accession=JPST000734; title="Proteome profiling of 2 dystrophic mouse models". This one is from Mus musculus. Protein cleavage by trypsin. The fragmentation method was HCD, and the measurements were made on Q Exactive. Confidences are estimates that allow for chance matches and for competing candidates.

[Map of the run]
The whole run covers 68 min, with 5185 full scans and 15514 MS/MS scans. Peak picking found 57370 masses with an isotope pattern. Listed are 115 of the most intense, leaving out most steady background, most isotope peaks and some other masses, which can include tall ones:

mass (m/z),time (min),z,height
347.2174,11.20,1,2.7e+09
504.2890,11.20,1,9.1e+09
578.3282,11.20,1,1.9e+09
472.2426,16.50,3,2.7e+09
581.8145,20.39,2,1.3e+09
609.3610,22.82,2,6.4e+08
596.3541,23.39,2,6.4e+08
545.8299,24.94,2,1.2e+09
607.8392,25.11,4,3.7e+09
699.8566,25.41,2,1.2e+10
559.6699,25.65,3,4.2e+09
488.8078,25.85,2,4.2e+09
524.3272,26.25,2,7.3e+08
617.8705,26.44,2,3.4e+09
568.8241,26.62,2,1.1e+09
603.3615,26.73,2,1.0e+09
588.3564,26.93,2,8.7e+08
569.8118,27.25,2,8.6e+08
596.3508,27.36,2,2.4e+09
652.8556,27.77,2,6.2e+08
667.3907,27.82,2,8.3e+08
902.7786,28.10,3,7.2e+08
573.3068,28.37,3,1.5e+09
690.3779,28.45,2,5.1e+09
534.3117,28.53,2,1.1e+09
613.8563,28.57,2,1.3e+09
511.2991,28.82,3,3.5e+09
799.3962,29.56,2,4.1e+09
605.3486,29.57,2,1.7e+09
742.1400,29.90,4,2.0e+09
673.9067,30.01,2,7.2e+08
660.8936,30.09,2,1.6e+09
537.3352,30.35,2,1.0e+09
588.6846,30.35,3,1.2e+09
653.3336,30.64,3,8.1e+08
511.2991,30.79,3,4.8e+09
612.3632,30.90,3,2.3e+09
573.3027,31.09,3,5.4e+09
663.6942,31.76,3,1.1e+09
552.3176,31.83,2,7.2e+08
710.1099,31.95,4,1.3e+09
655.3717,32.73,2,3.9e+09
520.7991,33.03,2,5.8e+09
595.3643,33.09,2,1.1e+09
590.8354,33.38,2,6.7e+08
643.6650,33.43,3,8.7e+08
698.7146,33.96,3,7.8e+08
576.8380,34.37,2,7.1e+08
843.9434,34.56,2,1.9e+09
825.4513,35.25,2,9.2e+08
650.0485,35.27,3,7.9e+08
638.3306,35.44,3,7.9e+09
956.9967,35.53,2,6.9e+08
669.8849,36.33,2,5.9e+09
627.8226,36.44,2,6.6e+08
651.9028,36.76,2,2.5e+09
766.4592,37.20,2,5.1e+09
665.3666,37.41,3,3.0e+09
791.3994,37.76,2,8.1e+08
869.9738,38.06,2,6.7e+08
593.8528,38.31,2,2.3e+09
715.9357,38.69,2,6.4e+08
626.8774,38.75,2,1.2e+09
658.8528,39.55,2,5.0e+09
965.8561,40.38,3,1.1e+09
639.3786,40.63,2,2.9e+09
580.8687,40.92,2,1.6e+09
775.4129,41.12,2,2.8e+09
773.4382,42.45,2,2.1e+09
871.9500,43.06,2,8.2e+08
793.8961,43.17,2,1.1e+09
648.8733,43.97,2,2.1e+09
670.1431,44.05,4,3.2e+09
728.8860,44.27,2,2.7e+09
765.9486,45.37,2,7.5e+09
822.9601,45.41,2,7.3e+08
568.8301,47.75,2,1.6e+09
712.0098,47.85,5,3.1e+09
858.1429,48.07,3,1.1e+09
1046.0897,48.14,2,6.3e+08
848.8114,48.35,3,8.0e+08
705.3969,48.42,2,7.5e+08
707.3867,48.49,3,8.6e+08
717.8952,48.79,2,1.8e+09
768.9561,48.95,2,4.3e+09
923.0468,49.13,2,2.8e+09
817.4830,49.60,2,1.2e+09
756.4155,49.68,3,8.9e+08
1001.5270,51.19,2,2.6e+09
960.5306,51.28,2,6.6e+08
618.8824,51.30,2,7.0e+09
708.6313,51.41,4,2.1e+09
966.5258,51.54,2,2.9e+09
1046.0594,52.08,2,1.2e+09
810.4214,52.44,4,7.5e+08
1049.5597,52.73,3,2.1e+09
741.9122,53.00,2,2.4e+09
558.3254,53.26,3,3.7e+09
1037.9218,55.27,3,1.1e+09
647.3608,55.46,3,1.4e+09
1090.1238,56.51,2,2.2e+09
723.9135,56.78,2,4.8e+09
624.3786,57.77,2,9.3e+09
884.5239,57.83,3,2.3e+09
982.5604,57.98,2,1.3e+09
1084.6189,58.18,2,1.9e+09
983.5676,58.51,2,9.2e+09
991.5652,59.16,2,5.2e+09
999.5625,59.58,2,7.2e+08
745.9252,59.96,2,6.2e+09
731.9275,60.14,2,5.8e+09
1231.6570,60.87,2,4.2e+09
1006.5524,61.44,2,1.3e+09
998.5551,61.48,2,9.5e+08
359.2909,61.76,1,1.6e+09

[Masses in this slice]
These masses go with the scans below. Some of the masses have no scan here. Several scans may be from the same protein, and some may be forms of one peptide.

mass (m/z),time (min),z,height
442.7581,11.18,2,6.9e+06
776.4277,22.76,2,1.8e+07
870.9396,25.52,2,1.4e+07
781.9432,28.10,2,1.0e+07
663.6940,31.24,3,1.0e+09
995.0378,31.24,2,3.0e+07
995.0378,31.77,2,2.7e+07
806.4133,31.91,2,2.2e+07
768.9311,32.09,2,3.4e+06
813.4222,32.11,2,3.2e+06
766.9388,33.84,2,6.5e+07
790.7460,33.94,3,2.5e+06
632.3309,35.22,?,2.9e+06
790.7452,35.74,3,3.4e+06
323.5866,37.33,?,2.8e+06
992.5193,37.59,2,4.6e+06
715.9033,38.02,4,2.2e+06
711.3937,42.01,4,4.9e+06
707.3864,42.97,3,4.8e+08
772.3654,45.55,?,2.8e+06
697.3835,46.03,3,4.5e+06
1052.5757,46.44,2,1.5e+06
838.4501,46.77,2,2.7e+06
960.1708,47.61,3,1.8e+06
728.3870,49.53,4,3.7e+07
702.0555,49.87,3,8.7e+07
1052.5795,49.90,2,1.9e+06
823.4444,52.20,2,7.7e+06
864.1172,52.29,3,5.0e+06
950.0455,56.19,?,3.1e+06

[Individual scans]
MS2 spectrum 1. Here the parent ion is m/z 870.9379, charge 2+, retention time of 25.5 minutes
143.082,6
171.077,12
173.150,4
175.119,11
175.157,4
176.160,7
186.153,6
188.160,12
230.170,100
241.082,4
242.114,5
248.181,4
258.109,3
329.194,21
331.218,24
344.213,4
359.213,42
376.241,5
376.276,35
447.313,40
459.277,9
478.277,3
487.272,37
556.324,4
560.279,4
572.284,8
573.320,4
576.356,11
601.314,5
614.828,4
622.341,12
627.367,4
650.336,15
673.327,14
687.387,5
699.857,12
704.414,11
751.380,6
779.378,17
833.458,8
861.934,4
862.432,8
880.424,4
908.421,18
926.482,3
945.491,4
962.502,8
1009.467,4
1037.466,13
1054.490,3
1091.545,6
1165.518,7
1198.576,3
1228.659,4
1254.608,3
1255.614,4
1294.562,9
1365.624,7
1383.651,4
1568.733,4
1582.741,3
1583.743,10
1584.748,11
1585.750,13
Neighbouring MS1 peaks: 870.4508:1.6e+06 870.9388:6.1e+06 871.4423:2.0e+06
Sequence: [TMT6plex]-EQYEEEQEAK[TMT6plex] (0.99)
Fragment ions: intact tag 230.170, b1 359.213, y2 447.313, b2 487.272, y1 376.276, a1 331.218, b5 908.421, b4 779.378, b3 650.336, b6 1037.466, a3 622.341, y4 704.414, y3 576.356, a2 459.277, b8 1294.562, y5 833.458, y6 962.502, parent-17^2 862.432, b7 1165.518, y7 1091.545, a4 751.380, y4-17 687.387, y8 M+1 1255.614, a5 880.424, parent-18^2 861.934, a6 1009.467, y8 1254.608, int. EQ 258.109

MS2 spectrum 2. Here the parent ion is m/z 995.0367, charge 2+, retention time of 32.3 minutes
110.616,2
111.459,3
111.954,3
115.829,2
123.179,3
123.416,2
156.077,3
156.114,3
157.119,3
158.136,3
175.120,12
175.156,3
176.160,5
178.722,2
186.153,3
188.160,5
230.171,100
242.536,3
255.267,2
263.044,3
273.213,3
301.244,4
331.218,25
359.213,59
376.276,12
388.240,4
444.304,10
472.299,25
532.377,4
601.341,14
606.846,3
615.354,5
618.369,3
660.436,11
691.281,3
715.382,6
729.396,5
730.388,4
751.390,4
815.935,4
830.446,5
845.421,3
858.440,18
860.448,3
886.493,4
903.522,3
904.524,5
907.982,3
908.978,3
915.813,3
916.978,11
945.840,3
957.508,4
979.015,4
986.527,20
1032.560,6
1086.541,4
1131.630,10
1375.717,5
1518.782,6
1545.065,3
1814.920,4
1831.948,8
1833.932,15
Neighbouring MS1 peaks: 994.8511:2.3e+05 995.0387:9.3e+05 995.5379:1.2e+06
Sequence: [TMT6plex]-ELENE[Methyl]VENEQK[TMT6plex]R (0.60); [TMT6plex]-ELE[Methyl]NEVENEQK[TMT6plex]R (0.30)
The fragments leave the site open.
Fragment ions (best match): intact tag 230.171, b1 359.213, b2 472.299, a1 331.218, parent-17^2 986.527, b5 858.440, b3 601.341, y1 175.120, y3 660.436, y7 1131.630, a2 444.304, b4 715.382, y6 1032.560, a5 830.446, b6 957.508, y5-17 886.493, y11^2 815.935, b7 1086.541, y2 532.377, y5 903.522, b11^2 907.982

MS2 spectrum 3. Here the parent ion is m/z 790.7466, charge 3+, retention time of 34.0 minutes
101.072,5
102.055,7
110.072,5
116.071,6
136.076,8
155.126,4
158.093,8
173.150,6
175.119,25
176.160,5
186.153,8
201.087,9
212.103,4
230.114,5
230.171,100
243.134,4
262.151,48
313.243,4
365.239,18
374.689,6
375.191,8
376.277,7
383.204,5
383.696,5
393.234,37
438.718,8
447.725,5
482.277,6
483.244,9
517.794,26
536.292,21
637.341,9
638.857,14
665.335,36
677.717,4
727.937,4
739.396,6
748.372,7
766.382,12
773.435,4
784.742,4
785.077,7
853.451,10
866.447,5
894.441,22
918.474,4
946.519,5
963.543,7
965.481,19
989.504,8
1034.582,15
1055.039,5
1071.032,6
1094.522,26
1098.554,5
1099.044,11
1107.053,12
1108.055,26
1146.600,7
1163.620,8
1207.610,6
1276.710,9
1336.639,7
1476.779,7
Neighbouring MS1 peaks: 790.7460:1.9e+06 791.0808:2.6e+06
Sequence: [TMT6plex]-YE[Methyl]ETQAELEASQK[TMT6plex]ESR (0.90)
Fragment ions: intact tag 230.171, y2 262.151, b1 393.234, b3 665.335, b7 1094.522, y7^2 517.794, y1 175.119, b5 894.441, b2 536.292, b6 965.481, a1 365.239, y7 1034.582, y9^2 638.857, b4 766.382, y13^2 853.451, int. AE 201.087, a3 637.341, y9 1276.710, immonium Y 136.076, y1-17 158.093, y15^2 989.504, y8 1163.620, parent-17^3 785.077, y6 963.543, immonium E 102.055, b9 1336.639, y11 1476.779, y8-17 1146.600, b4-18 748.372, y6^2 482.277, b8 1207.610, int. TQ 230.114, b14^2 1055.039, b15^2 1098.554, y6-17 946.519, a5 866.447, immonium Q 101.072, int. EL 243.134, int. TQ-18 212.103, parent-18^3 784.742

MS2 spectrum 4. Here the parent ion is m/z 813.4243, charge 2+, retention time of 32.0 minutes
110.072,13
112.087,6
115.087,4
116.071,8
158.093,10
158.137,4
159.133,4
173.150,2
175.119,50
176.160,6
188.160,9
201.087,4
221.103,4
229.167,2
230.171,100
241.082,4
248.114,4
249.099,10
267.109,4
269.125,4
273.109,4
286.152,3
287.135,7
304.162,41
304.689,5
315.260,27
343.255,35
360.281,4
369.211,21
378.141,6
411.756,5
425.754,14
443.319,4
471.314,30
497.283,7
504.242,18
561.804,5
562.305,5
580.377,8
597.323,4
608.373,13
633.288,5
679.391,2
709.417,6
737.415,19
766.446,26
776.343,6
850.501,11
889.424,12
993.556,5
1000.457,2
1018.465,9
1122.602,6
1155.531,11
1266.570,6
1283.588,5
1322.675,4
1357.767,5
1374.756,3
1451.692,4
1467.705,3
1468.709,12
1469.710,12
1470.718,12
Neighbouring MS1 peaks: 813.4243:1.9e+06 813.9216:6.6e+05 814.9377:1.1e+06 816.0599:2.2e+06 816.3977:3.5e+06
Sequence: [TMT6plex]-IQHELE[Methyl]EAEER (0.45); [TMT6plex]-LQHELE[Methyl]EAEER (0.45)
The sequence fits with Ile and with Leu.
Fragment ions (best match): intact tag 230.171, y1 175.119, y2 304.162, b1 343.255, b2 471.314, a1 315.260, b4 737.415, y4 504.242, b5^2 425.754, b3 608.373, immonium H 110.072, y7 889.424, y9 1155.531, b5 850.501, int. HE-18 249.099, y1-17 158.093, y8 1018.465, a3 580.377, b6^2 497.283, y2-17 287.135, a4 709.417, immonium R-17 112.087, y10-17 1266.570, b7 1122.602, y6 776.343, b7^2 M+1 562.305, b7^2 561.804, y10 1283.588, b6 993.556, y5 633.288, b8^2 597.323, int. E[Methyl]E 273.109, a2 443.319, int. HE 267.109, int. EA 201.087, b9 1322.675, y2-18 286.152, y8-18 1000.457

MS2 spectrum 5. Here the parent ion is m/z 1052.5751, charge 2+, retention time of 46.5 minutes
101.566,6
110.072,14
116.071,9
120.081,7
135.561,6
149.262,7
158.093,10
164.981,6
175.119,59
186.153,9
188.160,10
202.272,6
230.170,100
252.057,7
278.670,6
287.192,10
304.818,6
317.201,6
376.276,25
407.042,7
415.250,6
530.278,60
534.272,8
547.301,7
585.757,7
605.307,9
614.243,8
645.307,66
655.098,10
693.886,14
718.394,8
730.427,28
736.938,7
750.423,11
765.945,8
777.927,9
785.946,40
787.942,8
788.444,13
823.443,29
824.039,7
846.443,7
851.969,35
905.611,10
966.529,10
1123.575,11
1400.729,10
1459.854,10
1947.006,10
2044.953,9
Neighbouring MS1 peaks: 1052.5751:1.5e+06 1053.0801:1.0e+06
Sequence: [TMT6plex]-GQDDLK[TMT6plex]E[Methyl]QLAMVER (0.85)
Fragment ions: intact tag 230.170, b4 645.307, b3 530.278, y1 175.119, b10^2 785.946, y10^2 730.427, b8^2 693.886, y11^2 M+1 788.444, b9^2 750.423, b1 287.192, y10 1459.854, y1-17 158.093, y5 605.307, y11^2 787.942, y6 718.394, y4 534.272, y7 846.443, b2 415.250

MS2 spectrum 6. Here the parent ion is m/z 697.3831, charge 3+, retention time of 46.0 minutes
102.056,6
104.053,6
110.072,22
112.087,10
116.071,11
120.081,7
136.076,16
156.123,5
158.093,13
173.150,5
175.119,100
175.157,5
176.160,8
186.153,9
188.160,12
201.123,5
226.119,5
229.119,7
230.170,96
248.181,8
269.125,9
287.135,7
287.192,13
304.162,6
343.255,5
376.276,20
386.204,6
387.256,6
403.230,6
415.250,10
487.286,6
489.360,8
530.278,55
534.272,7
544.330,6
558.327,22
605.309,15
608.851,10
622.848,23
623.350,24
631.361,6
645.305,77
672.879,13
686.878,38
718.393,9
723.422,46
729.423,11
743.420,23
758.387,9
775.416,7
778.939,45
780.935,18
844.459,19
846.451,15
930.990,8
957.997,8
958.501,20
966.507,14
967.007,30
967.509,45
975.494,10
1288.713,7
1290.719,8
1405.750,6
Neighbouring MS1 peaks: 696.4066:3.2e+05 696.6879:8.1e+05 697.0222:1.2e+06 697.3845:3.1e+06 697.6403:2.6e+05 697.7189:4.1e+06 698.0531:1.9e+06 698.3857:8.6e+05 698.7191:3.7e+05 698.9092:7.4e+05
Compared with scan 5, the neutral mass is about 14.01 Da lighter. The peaks in common include scan 5's b2, b3, b4, y1, y4, y5, y6 and y7. Moved by the same mass, divided by the ion's charge: that scan's b8^2 to 686.878, b9^2 to 743.420, b10^2 to 778.939, y10^2 to 723.422, y11^2 to 780.935.
Sequence: [TMT6plex]-GQDDLK[TMT6plex]EQLAMVER (0.99)
Fragment ions: y1 175.119, intact tag 230.170, b4 645.305, b3 530.278, y10^2 723.422, b10^2 778.939, b8^2 686.878, b7^2 M+1 623.350, b7^2 622.848, b9^2 743.420, b6^2 558.327, b11^2 844.459, y11^2 780.935, y5 605.309, y7 846.451, b1 287.192, y1-17 158.093, y8 975.494, immonium R-17 112.087, b2 415.250, y6 718.393, b5 758.387, y2-17 287.135, int. DL 229.119, y4 534.272, immonium E 102.056, y2 304.162, y3 403.230, a2 387.256, y3-17 386.204, immonium M 104.053, int. DL-28 201.123

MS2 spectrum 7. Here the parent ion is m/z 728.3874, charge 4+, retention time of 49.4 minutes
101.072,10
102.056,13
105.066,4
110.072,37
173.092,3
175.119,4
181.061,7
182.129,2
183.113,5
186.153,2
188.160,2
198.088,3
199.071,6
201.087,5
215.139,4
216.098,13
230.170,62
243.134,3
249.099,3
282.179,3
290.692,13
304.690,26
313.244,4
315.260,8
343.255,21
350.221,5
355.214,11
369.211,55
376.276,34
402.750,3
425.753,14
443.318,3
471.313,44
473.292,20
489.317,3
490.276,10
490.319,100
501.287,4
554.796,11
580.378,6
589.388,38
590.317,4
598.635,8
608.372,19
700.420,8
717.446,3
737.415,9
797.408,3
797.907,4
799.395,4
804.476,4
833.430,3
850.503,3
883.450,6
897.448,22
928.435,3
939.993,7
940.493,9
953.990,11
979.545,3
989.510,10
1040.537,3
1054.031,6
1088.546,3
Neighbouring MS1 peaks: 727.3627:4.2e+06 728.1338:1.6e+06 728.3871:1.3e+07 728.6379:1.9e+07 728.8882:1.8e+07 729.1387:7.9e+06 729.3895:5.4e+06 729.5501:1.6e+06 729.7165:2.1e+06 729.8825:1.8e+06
Sequence: no confident match

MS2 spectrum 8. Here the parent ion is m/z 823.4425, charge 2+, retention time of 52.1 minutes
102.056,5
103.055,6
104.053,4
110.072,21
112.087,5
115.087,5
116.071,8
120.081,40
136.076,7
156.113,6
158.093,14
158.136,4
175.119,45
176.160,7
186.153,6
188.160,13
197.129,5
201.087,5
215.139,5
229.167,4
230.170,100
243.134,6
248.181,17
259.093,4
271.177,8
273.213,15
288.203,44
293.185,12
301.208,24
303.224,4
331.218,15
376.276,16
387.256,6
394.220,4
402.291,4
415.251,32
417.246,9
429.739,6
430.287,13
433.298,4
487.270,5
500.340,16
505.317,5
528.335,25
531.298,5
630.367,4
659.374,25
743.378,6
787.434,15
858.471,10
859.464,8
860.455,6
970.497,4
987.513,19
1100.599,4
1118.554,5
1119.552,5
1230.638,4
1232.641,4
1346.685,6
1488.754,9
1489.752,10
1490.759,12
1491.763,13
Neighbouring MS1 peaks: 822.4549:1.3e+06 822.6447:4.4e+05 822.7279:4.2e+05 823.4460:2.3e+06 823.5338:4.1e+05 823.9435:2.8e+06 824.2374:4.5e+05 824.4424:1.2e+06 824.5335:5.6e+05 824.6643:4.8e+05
Sequence: [TMT6plex]-ANLMQAEIEELR (0.99)
Fragment ions: intact tag 230.170, y1 175.119, y2 288.203, b2 415.251, b3 528.335, b4 659.374, b1 301.208, b7 987.513, a3 500.340, a1 273.213, b5 787.434, y1-17 158.093, b6 858.471, y3 417.246, y2-17 271.177, int. EI 243.134, a2 387.256, y9 M+1 1119.552, int. EI-28 215.139, y9 1118.554, immonium R-17 112.087, int. AE 201.087, immonium E 102.056, int. EE 259.093, immonium M 104.053, b8 1100.599

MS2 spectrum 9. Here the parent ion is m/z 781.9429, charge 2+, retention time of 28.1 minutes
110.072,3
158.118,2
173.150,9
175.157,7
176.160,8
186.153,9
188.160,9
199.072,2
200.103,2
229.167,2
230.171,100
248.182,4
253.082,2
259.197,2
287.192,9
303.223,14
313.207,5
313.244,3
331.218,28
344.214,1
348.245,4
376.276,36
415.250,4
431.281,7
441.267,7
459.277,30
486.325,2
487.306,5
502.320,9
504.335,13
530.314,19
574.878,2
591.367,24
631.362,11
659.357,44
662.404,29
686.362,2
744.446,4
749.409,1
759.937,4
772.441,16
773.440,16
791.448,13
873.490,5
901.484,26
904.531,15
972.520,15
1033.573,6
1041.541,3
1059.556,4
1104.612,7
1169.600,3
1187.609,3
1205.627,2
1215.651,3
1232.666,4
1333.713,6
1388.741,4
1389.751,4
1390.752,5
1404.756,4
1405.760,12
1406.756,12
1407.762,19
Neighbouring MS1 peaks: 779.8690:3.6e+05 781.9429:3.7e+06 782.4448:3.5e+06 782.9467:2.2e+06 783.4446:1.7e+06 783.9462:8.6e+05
Sequence: [TMT6plex]-TQAELEASQK[TMT6plex] (0.99)
Fragment ions: intact tag 230.171, b4 659.357, y1 376.276, b2 459.277, y4 662.404, b1 331.218, b6 901.484, y3 591.367, b3 530.314, b5 M+1 773.440, b5 772.441, y6 904.531, b7 972.520, a1 303.223, y2 504.335, y5 791.448, a4 631.362, a3 502.320, y8 1104.612, a2 431.281, b2-18 441.267, y7 1033.573, a6 873.490, y2-17 487.306, b8 1059.556, y9 1232.666, a5 744.446, y9-17 1215.651, b9-18 1169.600, b9 1187.609, b8-18 1041.541, y2-18 486.325, int. QA 200.103

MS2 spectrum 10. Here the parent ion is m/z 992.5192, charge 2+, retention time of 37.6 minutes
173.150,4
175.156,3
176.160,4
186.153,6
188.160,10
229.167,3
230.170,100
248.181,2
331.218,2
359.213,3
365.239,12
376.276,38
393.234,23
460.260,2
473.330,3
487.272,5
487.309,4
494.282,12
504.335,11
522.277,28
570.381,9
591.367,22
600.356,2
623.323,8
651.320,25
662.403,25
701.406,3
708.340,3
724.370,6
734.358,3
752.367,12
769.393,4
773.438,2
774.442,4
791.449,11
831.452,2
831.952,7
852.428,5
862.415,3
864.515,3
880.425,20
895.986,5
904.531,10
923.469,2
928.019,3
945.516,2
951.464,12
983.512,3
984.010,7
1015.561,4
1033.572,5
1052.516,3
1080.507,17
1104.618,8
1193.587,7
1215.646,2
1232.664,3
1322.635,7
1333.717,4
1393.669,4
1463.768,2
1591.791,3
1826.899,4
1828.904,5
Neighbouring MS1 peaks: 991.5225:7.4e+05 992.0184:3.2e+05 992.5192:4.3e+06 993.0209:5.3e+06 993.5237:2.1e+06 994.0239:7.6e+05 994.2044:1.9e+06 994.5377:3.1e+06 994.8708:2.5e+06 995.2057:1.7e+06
Against scan 9, this peptide measures about 421.15 Da heavier. Shared peaks include scan 9's y2, y3, y4, y5, y6, y7, y8 and y9. Moved by the same mass: that scan's b1 to 752.367 (b4 here), b2 to 880.425 (b5 here), b3 to 951.464 (b6 here), b4 to 1080.507 (b7 here), b5 to 1193.587 (b8 here).
Sequence: [TMT6plex]-YEETQAELEASQK[TMT6plex] (0.99)
Fragment ions: intact tag 230.170, y1 376.276, b2 522.277, y4 662.403, b3 651.320, b1 393.234, y3 591.367, b5 880.425, b7 1080.507, a2 494.282, b4 752.367, a1 365.239, b6 951.464, y2 504.335, y5 791.449, y6 904.531, a3 623.323, y8 1104.618, b9 1322.635, b8 1193.587, parent-17^2 984.010, a4 724.370, a5 852.428, y7 1033.572, y10 1333.717, y2-17 487.309, y7-18 1015.561, b10 1393.669, parent-18^2 983.512, y12 1591.791, b4-18 734.358, b5-18 862.415, y9 1232.664, a7 1052.516, y9-17 1215.646, a6 923.469, y5-18 773.438

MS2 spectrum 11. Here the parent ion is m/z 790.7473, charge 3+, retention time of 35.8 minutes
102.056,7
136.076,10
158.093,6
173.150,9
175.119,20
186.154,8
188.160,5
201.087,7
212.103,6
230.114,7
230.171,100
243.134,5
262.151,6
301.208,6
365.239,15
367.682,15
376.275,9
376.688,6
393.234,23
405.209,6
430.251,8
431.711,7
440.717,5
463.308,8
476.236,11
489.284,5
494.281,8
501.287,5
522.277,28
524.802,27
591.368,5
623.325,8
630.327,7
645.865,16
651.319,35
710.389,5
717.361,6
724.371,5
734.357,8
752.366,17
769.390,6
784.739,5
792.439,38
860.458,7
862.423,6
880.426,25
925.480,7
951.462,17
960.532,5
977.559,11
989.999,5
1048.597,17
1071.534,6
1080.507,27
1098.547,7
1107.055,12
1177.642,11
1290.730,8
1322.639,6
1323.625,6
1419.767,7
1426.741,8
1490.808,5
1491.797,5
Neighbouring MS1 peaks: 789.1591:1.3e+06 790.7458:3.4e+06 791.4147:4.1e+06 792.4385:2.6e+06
The same precursor as scan 3, but 2 min later. A modification may sit on another residue here, which would move the fragments between the two sites. Shared peaks include scan 3's b1, y1 and y2.
Sequence: [TMT6plex]-YEETQAELEASQK[TMT6plex]E[Methyl]SR (0.90)
Fragment ions: intact tag 230.171, b3 651.319, b2 522.277, y7^2 524.802, b7 1080.507, b5 880.426, b1 393.234, y1 175.119, b4 752.366, b6 951.462, y7 1048.597, y9^2 645.865, a1 365.239, y6 977.559, y8 1177.642, immonium Y 136.076, a2 494.281, b4-18 734.357, a3 623.325, y9 1290.730, immonium E 102.056, y13^2 860.458, int. AE 201.087, y10 1419.767, int. TQ 230.114, y3 405.209, b5-18 862.423, int. TQ-18 212.103, y2 262.151, b9 1322.639, y1-17 158.093, parent-18^3 784.739, int. EL 243.134, y11 1490.808, y6-17 960.532, y6^2 489.284, y10^2 710.389, a4 724.371

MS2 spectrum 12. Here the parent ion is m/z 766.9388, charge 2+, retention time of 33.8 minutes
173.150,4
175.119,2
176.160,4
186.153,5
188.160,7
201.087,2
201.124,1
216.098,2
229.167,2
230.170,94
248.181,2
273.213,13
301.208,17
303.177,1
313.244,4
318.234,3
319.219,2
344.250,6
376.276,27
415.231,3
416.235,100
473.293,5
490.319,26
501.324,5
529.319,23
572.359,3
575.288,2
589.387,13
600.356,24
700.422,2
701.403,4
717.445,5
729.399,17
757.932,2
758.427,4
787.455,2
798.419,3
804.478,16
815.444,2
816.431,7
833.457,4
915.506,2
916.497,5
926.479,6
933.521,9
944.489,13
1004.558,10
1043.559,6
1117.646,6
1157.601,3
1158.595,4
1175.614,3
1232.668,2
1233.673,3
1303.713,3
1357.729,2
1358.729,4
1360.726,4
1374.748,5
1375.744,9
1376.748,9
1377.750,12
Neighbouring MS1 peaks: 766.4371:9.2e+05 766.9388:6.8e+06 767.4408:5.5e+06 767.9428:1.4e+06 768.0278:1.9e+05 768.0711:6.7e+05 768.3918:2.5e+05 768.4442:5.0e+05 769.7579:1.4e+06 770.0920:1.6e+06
Sequence: [TMT6plex]-ADIAESQVNK[TMT6plex] (0.99)
Fragment ions: b2 416.235, intact tag 230.170, y1 376.276, y2 490.319, b4 600.356, b3 529.319, b5 729.399, b1 301.208, y5 804.478, a1 273.213, b7 944.489, y3 589.387, y7 1004.558, y6 933.521, b6 816.431, b7-18 926.479, y8 1117.646, b8 1043.559, y2-17 473.293, a3 501.324, y4 717.445, y6-17 916.497, parent-17^2 758.427, a5 701.403, b9 M+1 1158.595, b9 1157.601, y3-17 572.359, y9 M+1 1233.673, b6-18 798.419, y9 1232.668, y6-18 915.506, parent-18^2 757.932, y4-17 700.422, int. AE 201.087, int. SQ 216.098, y5-17 787.455

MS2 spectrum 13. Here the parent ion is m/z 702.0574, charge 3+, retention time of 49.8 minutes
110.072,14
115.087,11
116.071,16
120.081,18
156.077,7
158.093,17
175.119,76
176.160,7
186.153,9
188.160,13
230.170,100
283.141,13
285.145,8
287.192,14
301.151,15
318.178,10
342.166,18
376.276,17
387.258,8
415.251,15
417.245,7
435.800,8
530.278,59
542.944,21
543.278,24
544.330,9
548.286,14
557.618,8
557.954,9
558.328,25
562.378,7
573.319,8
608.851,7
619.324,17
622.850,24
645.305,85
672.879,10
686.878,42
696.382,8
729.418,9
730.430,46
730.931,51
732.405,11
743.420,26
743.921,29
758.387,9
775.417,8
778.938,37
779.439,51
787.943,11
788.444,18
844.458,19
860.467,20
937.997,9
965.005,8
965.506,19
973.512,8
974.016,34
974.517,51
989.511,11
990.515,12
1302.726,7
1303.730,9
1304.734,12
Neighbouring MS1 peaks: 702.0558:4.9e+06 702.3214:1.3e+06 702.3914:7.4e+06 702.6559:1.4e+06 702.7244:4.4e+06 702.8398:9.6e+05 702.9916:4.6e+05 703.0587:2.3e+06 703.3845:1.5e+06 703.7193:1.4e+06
The same neutral mass as scan 5, at another charge, but 3 min later. A modification may sit on another residue here, which would move the fragments between the two sites. The peaks in common include that scan's b1, b2, b3, b4, y1, y10^2 and y11^2.
Sequence: [TMT6plex]-GQDDLK[TMT6plex]EQLAMVE[Methyl]R (0.90)
Fragment ions: intact tag 230.170, b4 645.305, y1 175.119, b3 530.278, y10^2 M+1 730.931, b10^2 M+1 779.439, y10^2 730.430, b8^2 686.878, b10^2 778.938, b9^2 M+1 743.921, b9^2 743.420, b6^2 558.328, b7^2 622.850, y7 860.467, b11^2 844.458, y11^2 M+1 788.444, y1-17 158.093, y5 619.324, b2 415.251, y2-17 301.151, b1 287.192, y4 548.286, y8 M+1 990.515, y8 989.511, y11^2 787.943, y6 732.405, y2 318.178, b5 758.387, parent-17^3 696.382, a2 387.258, y3 417.245

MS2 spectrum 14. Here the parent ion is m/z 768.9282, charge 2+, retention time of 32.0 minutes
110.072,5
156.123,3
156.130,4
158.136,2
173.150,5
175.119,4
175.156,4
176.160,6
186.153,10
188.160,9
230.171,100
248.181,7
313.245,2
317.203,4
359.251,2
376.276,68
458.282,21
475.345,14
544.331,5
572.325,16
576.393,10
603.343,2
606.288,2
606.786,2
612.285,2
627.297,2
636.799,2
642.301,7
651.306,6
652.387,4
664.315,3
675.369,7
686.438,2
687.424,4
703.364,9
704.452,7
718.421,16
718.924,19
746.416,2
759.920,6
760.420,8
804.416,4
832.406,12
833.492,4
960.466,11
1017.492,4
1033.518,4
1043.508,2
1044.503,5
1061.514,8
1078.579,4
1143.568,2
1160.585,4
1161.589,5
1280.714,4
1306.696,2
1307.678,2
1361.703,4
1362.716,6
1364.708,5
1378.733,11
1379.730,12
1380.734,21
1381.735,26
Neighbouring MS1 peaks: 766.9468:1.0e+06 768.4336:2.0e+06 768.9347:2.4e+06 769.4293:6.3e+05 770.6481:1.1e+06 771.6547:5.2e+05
Sequence: [TMT6plex]-K[Succinyl]NMEQTVK[TMT6plex] with an M+1 precursor (0.90)
Fragment ions: intact tag 230.171, y1 376.276, b1 458.282, b2 572.325, y2 475.345, b4 832.406, b5 960.466, y3 576.393, b3 703.364, parent-17^2 M+1 760.420, b6 1061.514, y4 704.452, a3 675.369, parent-17^2 759.920, b7 M+1 1161.589, b6-18 M+1 1044.503, a2 544.331, y7 1078.579, y5 833.492, b7 1160.585, a4 804.416, a6 1033.518, y4-17 687.424, b6-18 1043.508, y4-18 686.438, b7-17 1143.568, y1-17 359.251

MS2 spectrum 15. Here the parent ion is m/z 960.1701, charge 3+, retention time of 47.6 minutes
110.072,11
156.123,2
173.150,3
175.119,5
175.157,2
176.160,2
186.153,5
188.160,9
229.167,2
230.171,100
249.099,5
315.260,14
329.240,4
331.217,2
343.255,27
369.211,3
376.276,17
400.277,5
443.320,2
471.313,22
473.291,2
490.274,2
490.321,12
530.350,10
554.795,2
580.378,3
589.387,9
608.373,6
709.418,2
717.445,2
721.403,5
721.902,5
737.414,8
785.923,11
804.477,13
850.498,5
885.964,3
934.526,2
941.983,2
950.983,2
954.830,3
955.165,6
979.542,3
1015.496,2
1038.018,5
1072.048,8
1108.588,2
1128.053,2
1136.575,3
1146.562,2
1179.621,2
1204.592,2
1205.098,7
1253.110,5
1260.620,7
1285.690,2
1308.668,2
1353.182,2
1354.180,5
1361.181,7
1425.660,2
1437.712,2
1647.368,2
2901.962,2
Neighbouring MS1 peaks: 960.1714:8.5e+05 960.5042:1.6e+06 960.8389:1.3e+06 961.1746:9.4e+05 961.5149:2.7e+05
Sequence: [TMT6plex]-IQHELEEAEERAD[Dehydrated]IAESQVNK[TMT6plex] (0.40); [TMT6plex]-LQHELEEAEERAD[Dehydrated]IAESQVNK[TMT6plex] (0.40); [TMT6plex]-IQHELEEAEERADIAE[Dehydrated]SQVNK[TMT6plex] (0.05)
Fragment ions (best match): intact tag 230.171, b1 343.255, b2 471.313, y1 376.276, a1 315.260, y5 804.477, y2 490.321, y12^2 785.923, immonium H 110.072, y3 589.387, b4 737.414, b3 608.373, b5 850.498, y11^2 M+1 721.902, y11^2 721.403, b16^2 1038.018, b6 979.542, y14^2 885.964, a3 580.378, b4^2 369.211, a2 443.320, y2-17 473.291, y19^2 1204.592, b6^2 490.274, b7 1108.588, b9 1308.668, b8 1179.621, y4 717.445, y10 1285.690, b10 1437.712, b7^2 554.795, a4 709.418

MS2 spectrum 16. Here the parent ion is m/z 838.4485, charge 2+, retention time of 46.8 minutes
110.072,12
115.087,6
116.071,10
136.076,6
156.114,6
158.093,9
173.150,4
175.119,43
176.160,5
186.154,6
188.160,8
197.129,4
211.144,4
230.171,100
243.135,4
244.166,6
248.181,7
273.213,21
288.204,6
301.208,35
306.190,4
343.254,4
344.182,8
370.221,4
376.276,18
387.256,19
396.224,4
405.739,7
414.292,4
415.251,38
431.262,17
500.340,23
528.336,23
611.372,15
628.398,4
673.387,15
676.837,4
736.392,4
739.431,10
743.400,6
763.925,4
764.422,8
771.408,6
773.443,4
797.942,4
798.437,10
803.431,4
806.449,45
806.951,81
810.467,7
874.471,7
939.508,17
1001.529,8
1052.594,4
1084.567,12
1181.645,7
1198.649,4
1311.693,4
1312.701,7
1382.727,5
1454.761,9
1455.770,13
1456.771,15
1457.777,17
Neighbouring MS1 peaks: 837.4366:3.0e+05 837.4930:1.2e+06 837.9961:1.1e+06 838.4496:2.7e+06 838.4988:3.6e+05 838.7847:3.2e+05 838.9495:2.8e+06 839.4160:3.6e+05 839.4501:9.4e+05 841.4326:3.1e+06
Against scan 8, the neutral mass is about 30.01 Da heavier. The peaks in common include that scan's b1, b2, b3, y1 and y2.
Sequence: [TMT6plex]-ANLM[Oxidation]QAEIEE[Methyl]LR (0.90)
Fragment ions: intact tag 230.171, parent-64^2 M+1 806.951, parent-64^2 806.449, y1 175.119, b2 415.251, b1 301.208, a3 500.340, b3 528.336, a1 273.213, a2 387.256, y3 431.262, b7-64 939.508, y5 673.387, b4-64 611.372, y9-64 1084.567, b5-64 739.431, y1-17 158.093, y8 1001.529, b6-64 810.467, b9-64 1181.645, b6 874.471, y2 288.204, b5 803.431, y11-64 1311.693, b8-64 1052.594

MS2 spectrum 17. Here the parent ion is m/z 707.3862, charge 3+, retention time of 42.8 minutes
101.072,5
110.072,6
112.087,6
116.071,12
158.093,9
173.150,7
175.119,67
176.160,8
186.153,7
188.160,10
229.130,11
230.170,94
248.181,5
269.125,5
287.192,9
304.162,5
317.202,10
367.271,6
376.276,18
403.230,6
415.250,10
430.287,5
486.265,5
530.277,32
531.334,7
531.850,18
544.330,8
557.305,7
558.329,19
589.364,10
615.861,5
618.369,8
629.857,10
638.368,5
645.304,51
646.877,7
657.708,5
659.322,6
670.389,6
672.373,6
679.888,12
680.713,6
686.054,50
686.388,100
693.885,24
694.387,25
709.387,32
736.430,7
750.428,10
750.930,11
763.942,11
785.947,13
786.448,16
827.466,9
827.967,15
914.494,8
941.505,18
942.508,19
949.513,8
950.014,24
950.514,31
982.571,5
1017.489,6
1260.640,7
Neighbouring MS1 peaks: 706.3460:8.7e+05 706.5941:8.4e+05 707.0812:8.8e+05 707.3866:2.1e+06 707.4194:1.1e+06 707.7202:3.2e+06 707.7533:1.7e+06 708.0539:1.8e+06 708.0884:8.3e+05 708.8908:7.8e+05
Relative to scan 13, the neutral mass is about 15.99 Da heavier. Recurring here: scan 13's b1, b2, b3, b4, b6^2 and y1.
Sequence: [TMT6plex]-GQDDLK[TMT6plex]E[Methyl]QLAM[Oxidation]VER (0.90)
Fragment ions: parent-64^3 M+1 686.388, intact tag 230.170, y1 175.119, b4 645.304, parent-64^3 686.054, b3 530.277, b8^2 M+1 694.387, b8^2 693.885, b6^2 558.329, y8-64 M+1 942.508, y8-64 941.505, b10^2 M+1 786.448, b10^2 785.947, b9^2 M+1 750.930, b9^2 750.428, b7^2 629.857, b2 415.250, y1-17 158.093, b1 287.192, y5-64 557.305, immonium R-17 112.087, y6-64 670.389, y3 403.230, y2 304.162, y4-64 486.265, immonium Q 101.072

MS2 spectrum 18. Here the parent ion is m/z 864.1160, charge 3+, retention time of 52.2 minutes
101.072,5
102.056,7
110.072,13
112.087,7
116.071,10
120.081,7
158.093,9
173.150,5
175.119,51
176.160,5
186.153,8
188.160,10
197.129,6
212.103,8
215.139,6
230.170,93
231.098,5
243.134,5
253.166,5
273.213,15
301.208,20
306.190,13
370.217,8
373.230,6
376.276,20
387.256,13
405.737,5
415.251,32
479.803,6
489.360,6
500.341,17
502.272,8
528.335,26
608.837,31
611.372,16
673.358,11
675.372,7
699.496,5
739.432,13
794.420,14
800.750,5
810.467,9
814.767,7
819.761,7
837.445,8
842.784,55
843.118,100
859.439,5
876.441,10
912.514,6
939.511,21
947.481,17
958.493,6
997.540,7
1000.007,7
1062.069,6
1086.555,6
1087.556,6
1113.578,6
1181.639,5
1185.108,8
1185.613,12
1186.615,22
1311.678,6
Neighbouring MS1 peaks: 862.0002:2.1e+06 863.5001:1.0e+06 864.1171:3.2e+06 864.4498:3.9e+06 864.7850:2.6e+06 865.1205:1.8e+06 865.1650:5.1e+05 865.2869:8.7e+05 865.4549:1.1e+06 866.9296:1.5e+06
Compared with scan 16, the neutral mass is about 914.44 Da heavier. Recurring here: that scan's b1, b2, b3 and y1.
Sequence: [TMT6plex]-ANLM[Oxidation]QAEIEELRASLE[Methyl]QTER (0.65); [TMT6plex]-ANLM[Oxidation]QAEIEELRASLEQTE[Methyl]R (0.20)
The fragments leave the site open.
Fragment ions (best match): parent-64^3 M+1 843.118, intact tag 230.170, parent-64^3 842.784, y1 175.119, b2 415.251, y10^2 608.837, b3 528.335, b7-64 939.511, b1 301.208, y8 947.481, a3 500.341, b4-64 611.372, a1 273.213, y13^2 794.420, b5-64 739.432, a2 387.256, y11^2 673.358, y7 876.441, b6-64 810.467, y1-17 158.093, immonium R-17 112.087, b4 675.372, immonium E 102.056, y9-17 M+1 1087.556, y9-17 1086.555, y16^2 958.493, immonium Q 101.072, b9-64 1181.639

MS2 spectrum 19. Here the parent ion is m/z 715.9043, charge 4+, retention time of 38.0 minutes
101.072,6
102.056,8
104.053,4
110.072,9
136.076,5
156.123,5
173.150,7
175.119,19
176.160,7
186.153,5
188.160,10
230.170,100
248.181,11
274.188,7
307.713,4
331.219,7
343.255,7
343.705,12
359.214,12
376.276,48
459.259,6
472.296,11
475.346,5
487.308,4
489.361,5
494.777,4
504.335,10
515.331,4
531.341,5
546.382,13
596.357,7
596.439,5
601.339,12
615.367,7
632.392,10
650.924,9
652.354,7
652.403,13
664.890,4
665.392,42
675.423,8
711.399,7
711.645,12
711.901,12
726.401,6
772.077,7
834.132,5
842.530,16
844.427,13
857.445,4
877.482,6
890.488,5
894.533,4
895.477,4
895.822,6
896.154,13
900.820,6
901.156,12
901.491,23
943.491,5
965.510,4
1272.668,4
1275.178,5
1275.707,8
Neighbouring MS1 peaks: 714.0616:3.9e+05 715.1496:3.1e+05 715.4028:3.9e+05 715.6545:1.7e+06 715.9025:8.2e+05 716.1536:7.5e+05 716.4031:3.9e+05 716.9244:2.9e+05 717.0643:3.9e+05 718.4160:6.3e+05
Sequence: [TMT6plex]-ELENEVENEQK[TMT6plex]RNIEAVK[TMT6plex] with an M+2 precursor (0.98)
Fragment ions: intact tag 230.170, y1 376.276, b5 844.427, y3 546.382, b3 601.339, b1 359.214, b2 472.296, immonium E 102.056, y4 675.423, a1 331.219, int. EQK[TMT6plex] 615.367, y11^3 596.357, immonium Q 101.072, y2 475.346, y17^3 834.132, b6 943.491, y9^3 515.331

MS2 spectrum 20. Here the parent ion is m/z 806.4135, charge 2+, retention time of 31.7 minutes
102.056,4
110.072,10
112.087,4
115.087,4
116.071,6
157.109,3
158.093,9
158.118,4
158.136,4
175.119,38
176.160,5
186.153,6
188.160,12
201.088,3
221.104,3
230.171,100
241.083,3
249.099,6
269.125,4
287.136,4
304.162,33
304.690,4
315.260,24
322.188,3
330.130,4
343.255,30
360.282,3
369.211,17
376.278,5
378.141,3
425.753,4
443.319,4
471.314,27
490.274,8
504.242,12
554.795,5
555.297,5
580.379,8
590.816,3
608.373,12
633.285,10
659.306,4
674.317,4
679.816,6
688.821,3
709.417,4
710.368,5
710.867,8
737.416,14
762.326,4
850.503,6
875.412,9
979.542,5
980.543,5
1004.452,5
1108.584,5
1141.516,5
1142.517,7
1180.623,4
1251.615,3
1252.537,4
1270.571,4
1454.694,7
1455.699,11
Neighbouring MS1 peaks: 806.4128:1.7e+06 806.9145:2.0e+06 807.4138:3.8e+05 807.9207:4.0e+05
Sequence: [TMT6plex]-IQHELEEAEER (0.50); [TMT6plex]-LQHELEEAEER (0.50)
The sequence fits with Ile and with Leu.
Fragment ions (best match): intact tag 230.171, y1 175.119, y2 304.162, b1 343.255, b2 471.314, a1 315.260, b4 737.416, y4 504.242, b3 608.373, immonium H 110.072, y5 633.285, y7 875.412, y1-17 158.093, b6^2 490.274, a3 580.379, y9 M+1 1142.517, b5 850.503, y8 1004.452, y9 1141.516, b6 M+1 980.543, b7^2 M+1 555.297, b7 1108.584, b6 979.542, b7^2 554.795, immonium R-17 112.087, a4 709.417, y10-17 1252.537, b5^2 425.753, y6 762.326, y2-17 287.136, int. EEA 330.130, immonium E 102.056, a2 443.319, int. EA 201.088, y1-18 157.109

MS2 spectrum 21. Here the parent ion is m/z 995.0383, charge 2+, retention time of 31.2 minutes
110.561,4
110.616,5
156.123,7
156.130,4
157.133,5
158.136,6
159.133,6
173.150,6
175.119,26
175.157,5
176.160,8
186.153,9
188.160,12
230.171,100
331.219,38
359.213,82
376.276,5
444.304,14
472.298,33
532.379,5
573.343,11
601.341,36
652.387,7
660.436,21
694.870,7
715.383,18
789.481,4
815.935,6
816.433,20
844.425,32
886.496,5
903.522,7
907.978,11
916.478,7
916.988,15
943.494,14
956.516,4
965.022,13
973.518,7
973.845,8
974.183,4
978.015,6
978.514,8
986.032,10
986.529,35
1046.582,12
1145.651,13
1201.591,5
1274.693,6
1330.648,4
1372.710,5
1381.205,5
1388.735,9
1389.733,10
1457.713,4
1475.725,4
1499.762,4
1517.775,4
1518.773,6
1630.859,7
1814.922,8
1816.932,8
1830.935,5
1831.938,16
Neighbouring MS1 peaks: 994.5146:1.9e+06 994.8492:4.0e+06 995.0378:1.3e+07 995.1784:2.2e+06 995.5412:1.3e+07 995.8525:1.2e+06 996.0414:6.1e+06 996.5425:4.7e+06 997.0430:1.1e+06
Sequence: [TMT6plex]-ELENEVE[Methyl]NEQK[TMT6plex]R (0.90)
Fragment ions: intact tag 230.171, b1 359.213, a1 331.219, b3 601.341, parent-17^2 986.529, b2 472.298, b5 844.425, y1 175.119, y3 660.436, a5 816.433, b4 715.383, b6 943.494, a2 444.304, y7 1145.651, y6 1046.582, b11^2 907.978, a3 573.343, y9 M+1 1389.733, parent-18^2 986.032, y9 1388.735, y11 1630.859, y5 903.522, y9^2 694.870, y10 M+1 1518.773, y8 1274.693, y11^2 815.935, y2 532.379, y5-17 886.496, y4 789.481, y10-18 1499.762, y10 1517.775

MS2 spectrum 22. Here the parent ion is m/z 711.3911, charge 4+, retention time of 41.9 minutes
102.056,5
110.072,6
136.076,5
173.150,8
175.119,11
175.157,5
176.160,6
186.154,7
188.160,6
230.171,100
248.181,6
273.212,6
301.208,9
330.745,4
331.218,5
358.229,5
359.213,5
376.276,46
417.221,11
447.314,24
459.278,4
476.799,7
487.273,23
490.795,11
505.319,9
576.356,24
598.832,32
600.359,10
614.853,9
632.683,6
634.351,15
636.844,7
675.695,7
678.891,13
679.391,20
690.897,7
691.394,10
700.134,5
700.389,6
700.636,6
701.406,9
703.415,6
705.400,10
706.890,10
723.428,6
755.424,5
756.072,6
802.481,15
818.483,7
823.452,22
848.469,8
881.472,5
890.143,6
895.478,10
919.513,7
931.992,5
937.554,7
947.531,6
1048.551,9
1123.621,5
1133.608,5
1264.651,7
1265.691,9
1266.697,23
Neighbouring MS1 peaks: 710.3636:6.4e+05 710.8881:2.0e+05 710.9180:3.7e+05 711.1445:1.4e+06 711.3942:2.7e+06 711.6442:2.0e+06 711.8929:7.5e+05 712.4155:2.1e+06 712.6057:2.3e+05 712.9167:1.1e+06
Sequence: [TMT6plex]-TK[TMT6plex]YETDAIQRTEELEEAK[TMT6plex] with an M+1 precursor (0.85)
Fragment ions: intact tag 230.171, y1 376.276, b6^2 598.832, y2 447.314, y3 576.356, y12^2 823.452, b7^2 634.351, b4^2 490.795, parent-17^4 706.890, y4 705.400, b8^2 M+1 691.394, b8^2 690.897, y5 818.483, b15^3 756.072, y6 947.531, b15^2 1133.608, b1 331.218, immonium Y 136.076, immonium E 102.056

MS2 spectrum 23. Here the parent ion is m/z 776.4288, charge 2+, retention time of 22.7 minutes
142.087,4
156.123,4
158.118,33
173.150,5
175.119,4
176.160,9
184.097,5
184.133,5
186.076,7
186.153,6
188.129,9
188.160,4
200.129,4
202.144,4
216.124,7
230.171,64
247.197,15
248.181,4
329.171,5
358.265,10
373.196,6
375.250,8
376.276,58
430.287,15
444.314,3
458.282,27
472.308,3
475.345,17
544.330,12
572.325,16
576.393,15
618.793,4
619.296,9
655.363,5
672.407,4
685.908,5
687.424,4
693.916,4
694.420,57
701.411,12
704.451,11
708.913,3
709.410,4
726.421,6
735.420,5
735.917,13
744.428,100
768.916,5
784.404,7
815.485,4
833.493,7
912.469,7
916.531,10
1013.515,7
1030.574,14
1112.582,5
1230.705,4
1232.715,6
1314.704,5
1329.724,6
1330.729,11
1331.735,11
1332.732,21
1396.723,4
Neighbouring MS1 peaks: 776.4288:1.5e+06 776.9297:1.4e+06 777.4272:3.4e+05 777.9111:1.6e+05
Sequence: [TMT6plex]-K[Succinyl]NM[Oxidation]EQTVK[TMT6plex] (0.90)
Fragment ions: parent-64^2 744.428, intact tag 230.171, y1 376.276, b1 458.282, y2 475.345, b2 572.325, a1 430.287, y3 576.393, y7-64 1030.574, a2 544.330, y4 704.451, y6-64 916.531, y1-18 358.265, y5 833.493, b4-64 784.404, b6-64 1013.515, b5-64 912.469, b3-64 655.363, b7-64 1112.582, y5-18 815.485, y4-17 687.424

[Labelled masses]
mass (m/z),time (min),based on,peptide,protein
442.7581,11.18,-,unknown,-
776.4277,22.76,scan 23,[TMT6plex]-K[Succinyl]NM[Oxidation]EQTVK[TMT6plex],Myh4 (or a close relative)
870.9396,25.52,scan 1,[TMT6plex]-EQYEEEQEAK[TMT6plex],Myh4 (or a close relative)
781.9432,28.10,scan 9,[TMT6plex]-TQAELEASQK[TMT6plex],Myh4
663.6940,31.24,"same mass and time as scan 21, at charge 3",[TMT6plex]-ELENEVE[Methyl]NEQK[TMT6plex]R,Myh4
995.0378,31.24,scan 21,[TMT6plex]-ELENEVE[Methyl]NEQK[TMT6plex]R,Myh4
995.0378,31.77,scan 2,[TMT6plex]-ELENE[Methyl]VENEQK[TMT6plex]R (site uncertain),Myh4
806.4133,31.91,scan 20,[TMT6plex]-IQHELEEAEER (I or L uncertain),Myh4 (or a close relative)
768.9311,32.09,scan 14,[TMT6plex]-K[Succinyl]NMEQTVK[TMT6plex] with an M+1 precursor,Myh4 (or a close relative)
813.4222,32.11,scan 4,[TMT6plex]-IQHELE[Methyl]EAEER (I or L uncertain),Myh4 (or a close relative)
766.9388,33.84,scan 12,[TMT6plex]-ADIAESQVNK[TMT6plex],Myh4 (or a close relative)
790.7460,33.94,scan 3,[TMT6plex]-YE[Methyl]ETQAELEASQK[TMT6plex]ESR,Myh4
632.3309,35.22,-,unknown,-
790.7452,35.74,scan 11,[TMT6plex]-YEETQAELEASQK[TMT6plex]E[Methyl]SR,Myh4
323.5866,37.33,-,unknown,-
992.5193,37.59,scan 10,[TMT6plex]-YEETQAELEASQK[TMT6plex],Myh4
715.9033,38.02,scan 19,[TMT6plex]-ELENEVENEQK[TMT6plex]RNIEAVK[TMT6plex] with an M+2 precursor,Myh4
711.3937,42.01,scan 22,[TMT6plex]-TK[TMT6plex]YETDAIQRTEELEEAK[TMT6plex] with an M+1 precursor,Myh4 (or a close relative)
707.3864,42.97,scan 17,[TMT6plex]-GQDDLK[TMT6plex]E[Methyl]QLAM[Oxidation]VER,Myh4
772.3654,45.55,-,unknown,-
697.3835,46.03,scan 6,[TMT6plex]-GQDDLK[TMT6plex]EQLAMVER,Myh4
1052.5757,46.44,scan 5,[TMT6plex]-GQDDLK[TMT6plex]E[Methyl]QLAMVER,Myh4
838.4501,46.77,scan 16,[TMT6plex]-ANLM[Oxidation]QAEIEE[Methyl]LR,Myh4
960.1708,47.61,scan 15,[TMT6plex]-IQHELEEAEERAD[Dehydrated]IAESQVNK[TMT6plex] (site uncertain),Myh4 (or a close relative)
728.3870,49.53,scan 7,unknown,-
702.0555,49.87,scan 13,[TMT6plex]-GQDDLK[TMT6plex]EQLAMVE[Methyl]R,Myh4
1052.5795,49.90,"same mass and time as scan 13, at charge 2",[TMT6plex]-GQDDLK[TMT6plex]EQLAMVE[Methyl]R,Myh4
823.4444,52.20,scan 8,[TMT6plex]-ANLMQAEIEELR,Myh4
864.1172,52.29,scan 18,[TMT6plex]-ANLM[Oxidation]QAEIEELRASLE[Methyl]QTER (site uncertain),Myh4
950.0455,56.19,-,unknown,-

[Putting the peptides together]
- Scans 1, 2, 3, 4, 5, 6, 8, 9, 10, 11, 12, 13, 14, 15, 16, 17, 18, 19, 20, 21, 22 and 23: 14 peptides of Myosin-4 (Myh4, Q5SX39). These scans cover residues 1349-1358, 1377-1394, 1464-1479, 1667-1680, 1682-1701, 1788-1795, 1825-1842 and 1903-1923 of its 1939 residues. 6 of the peptides could also come from a close relative.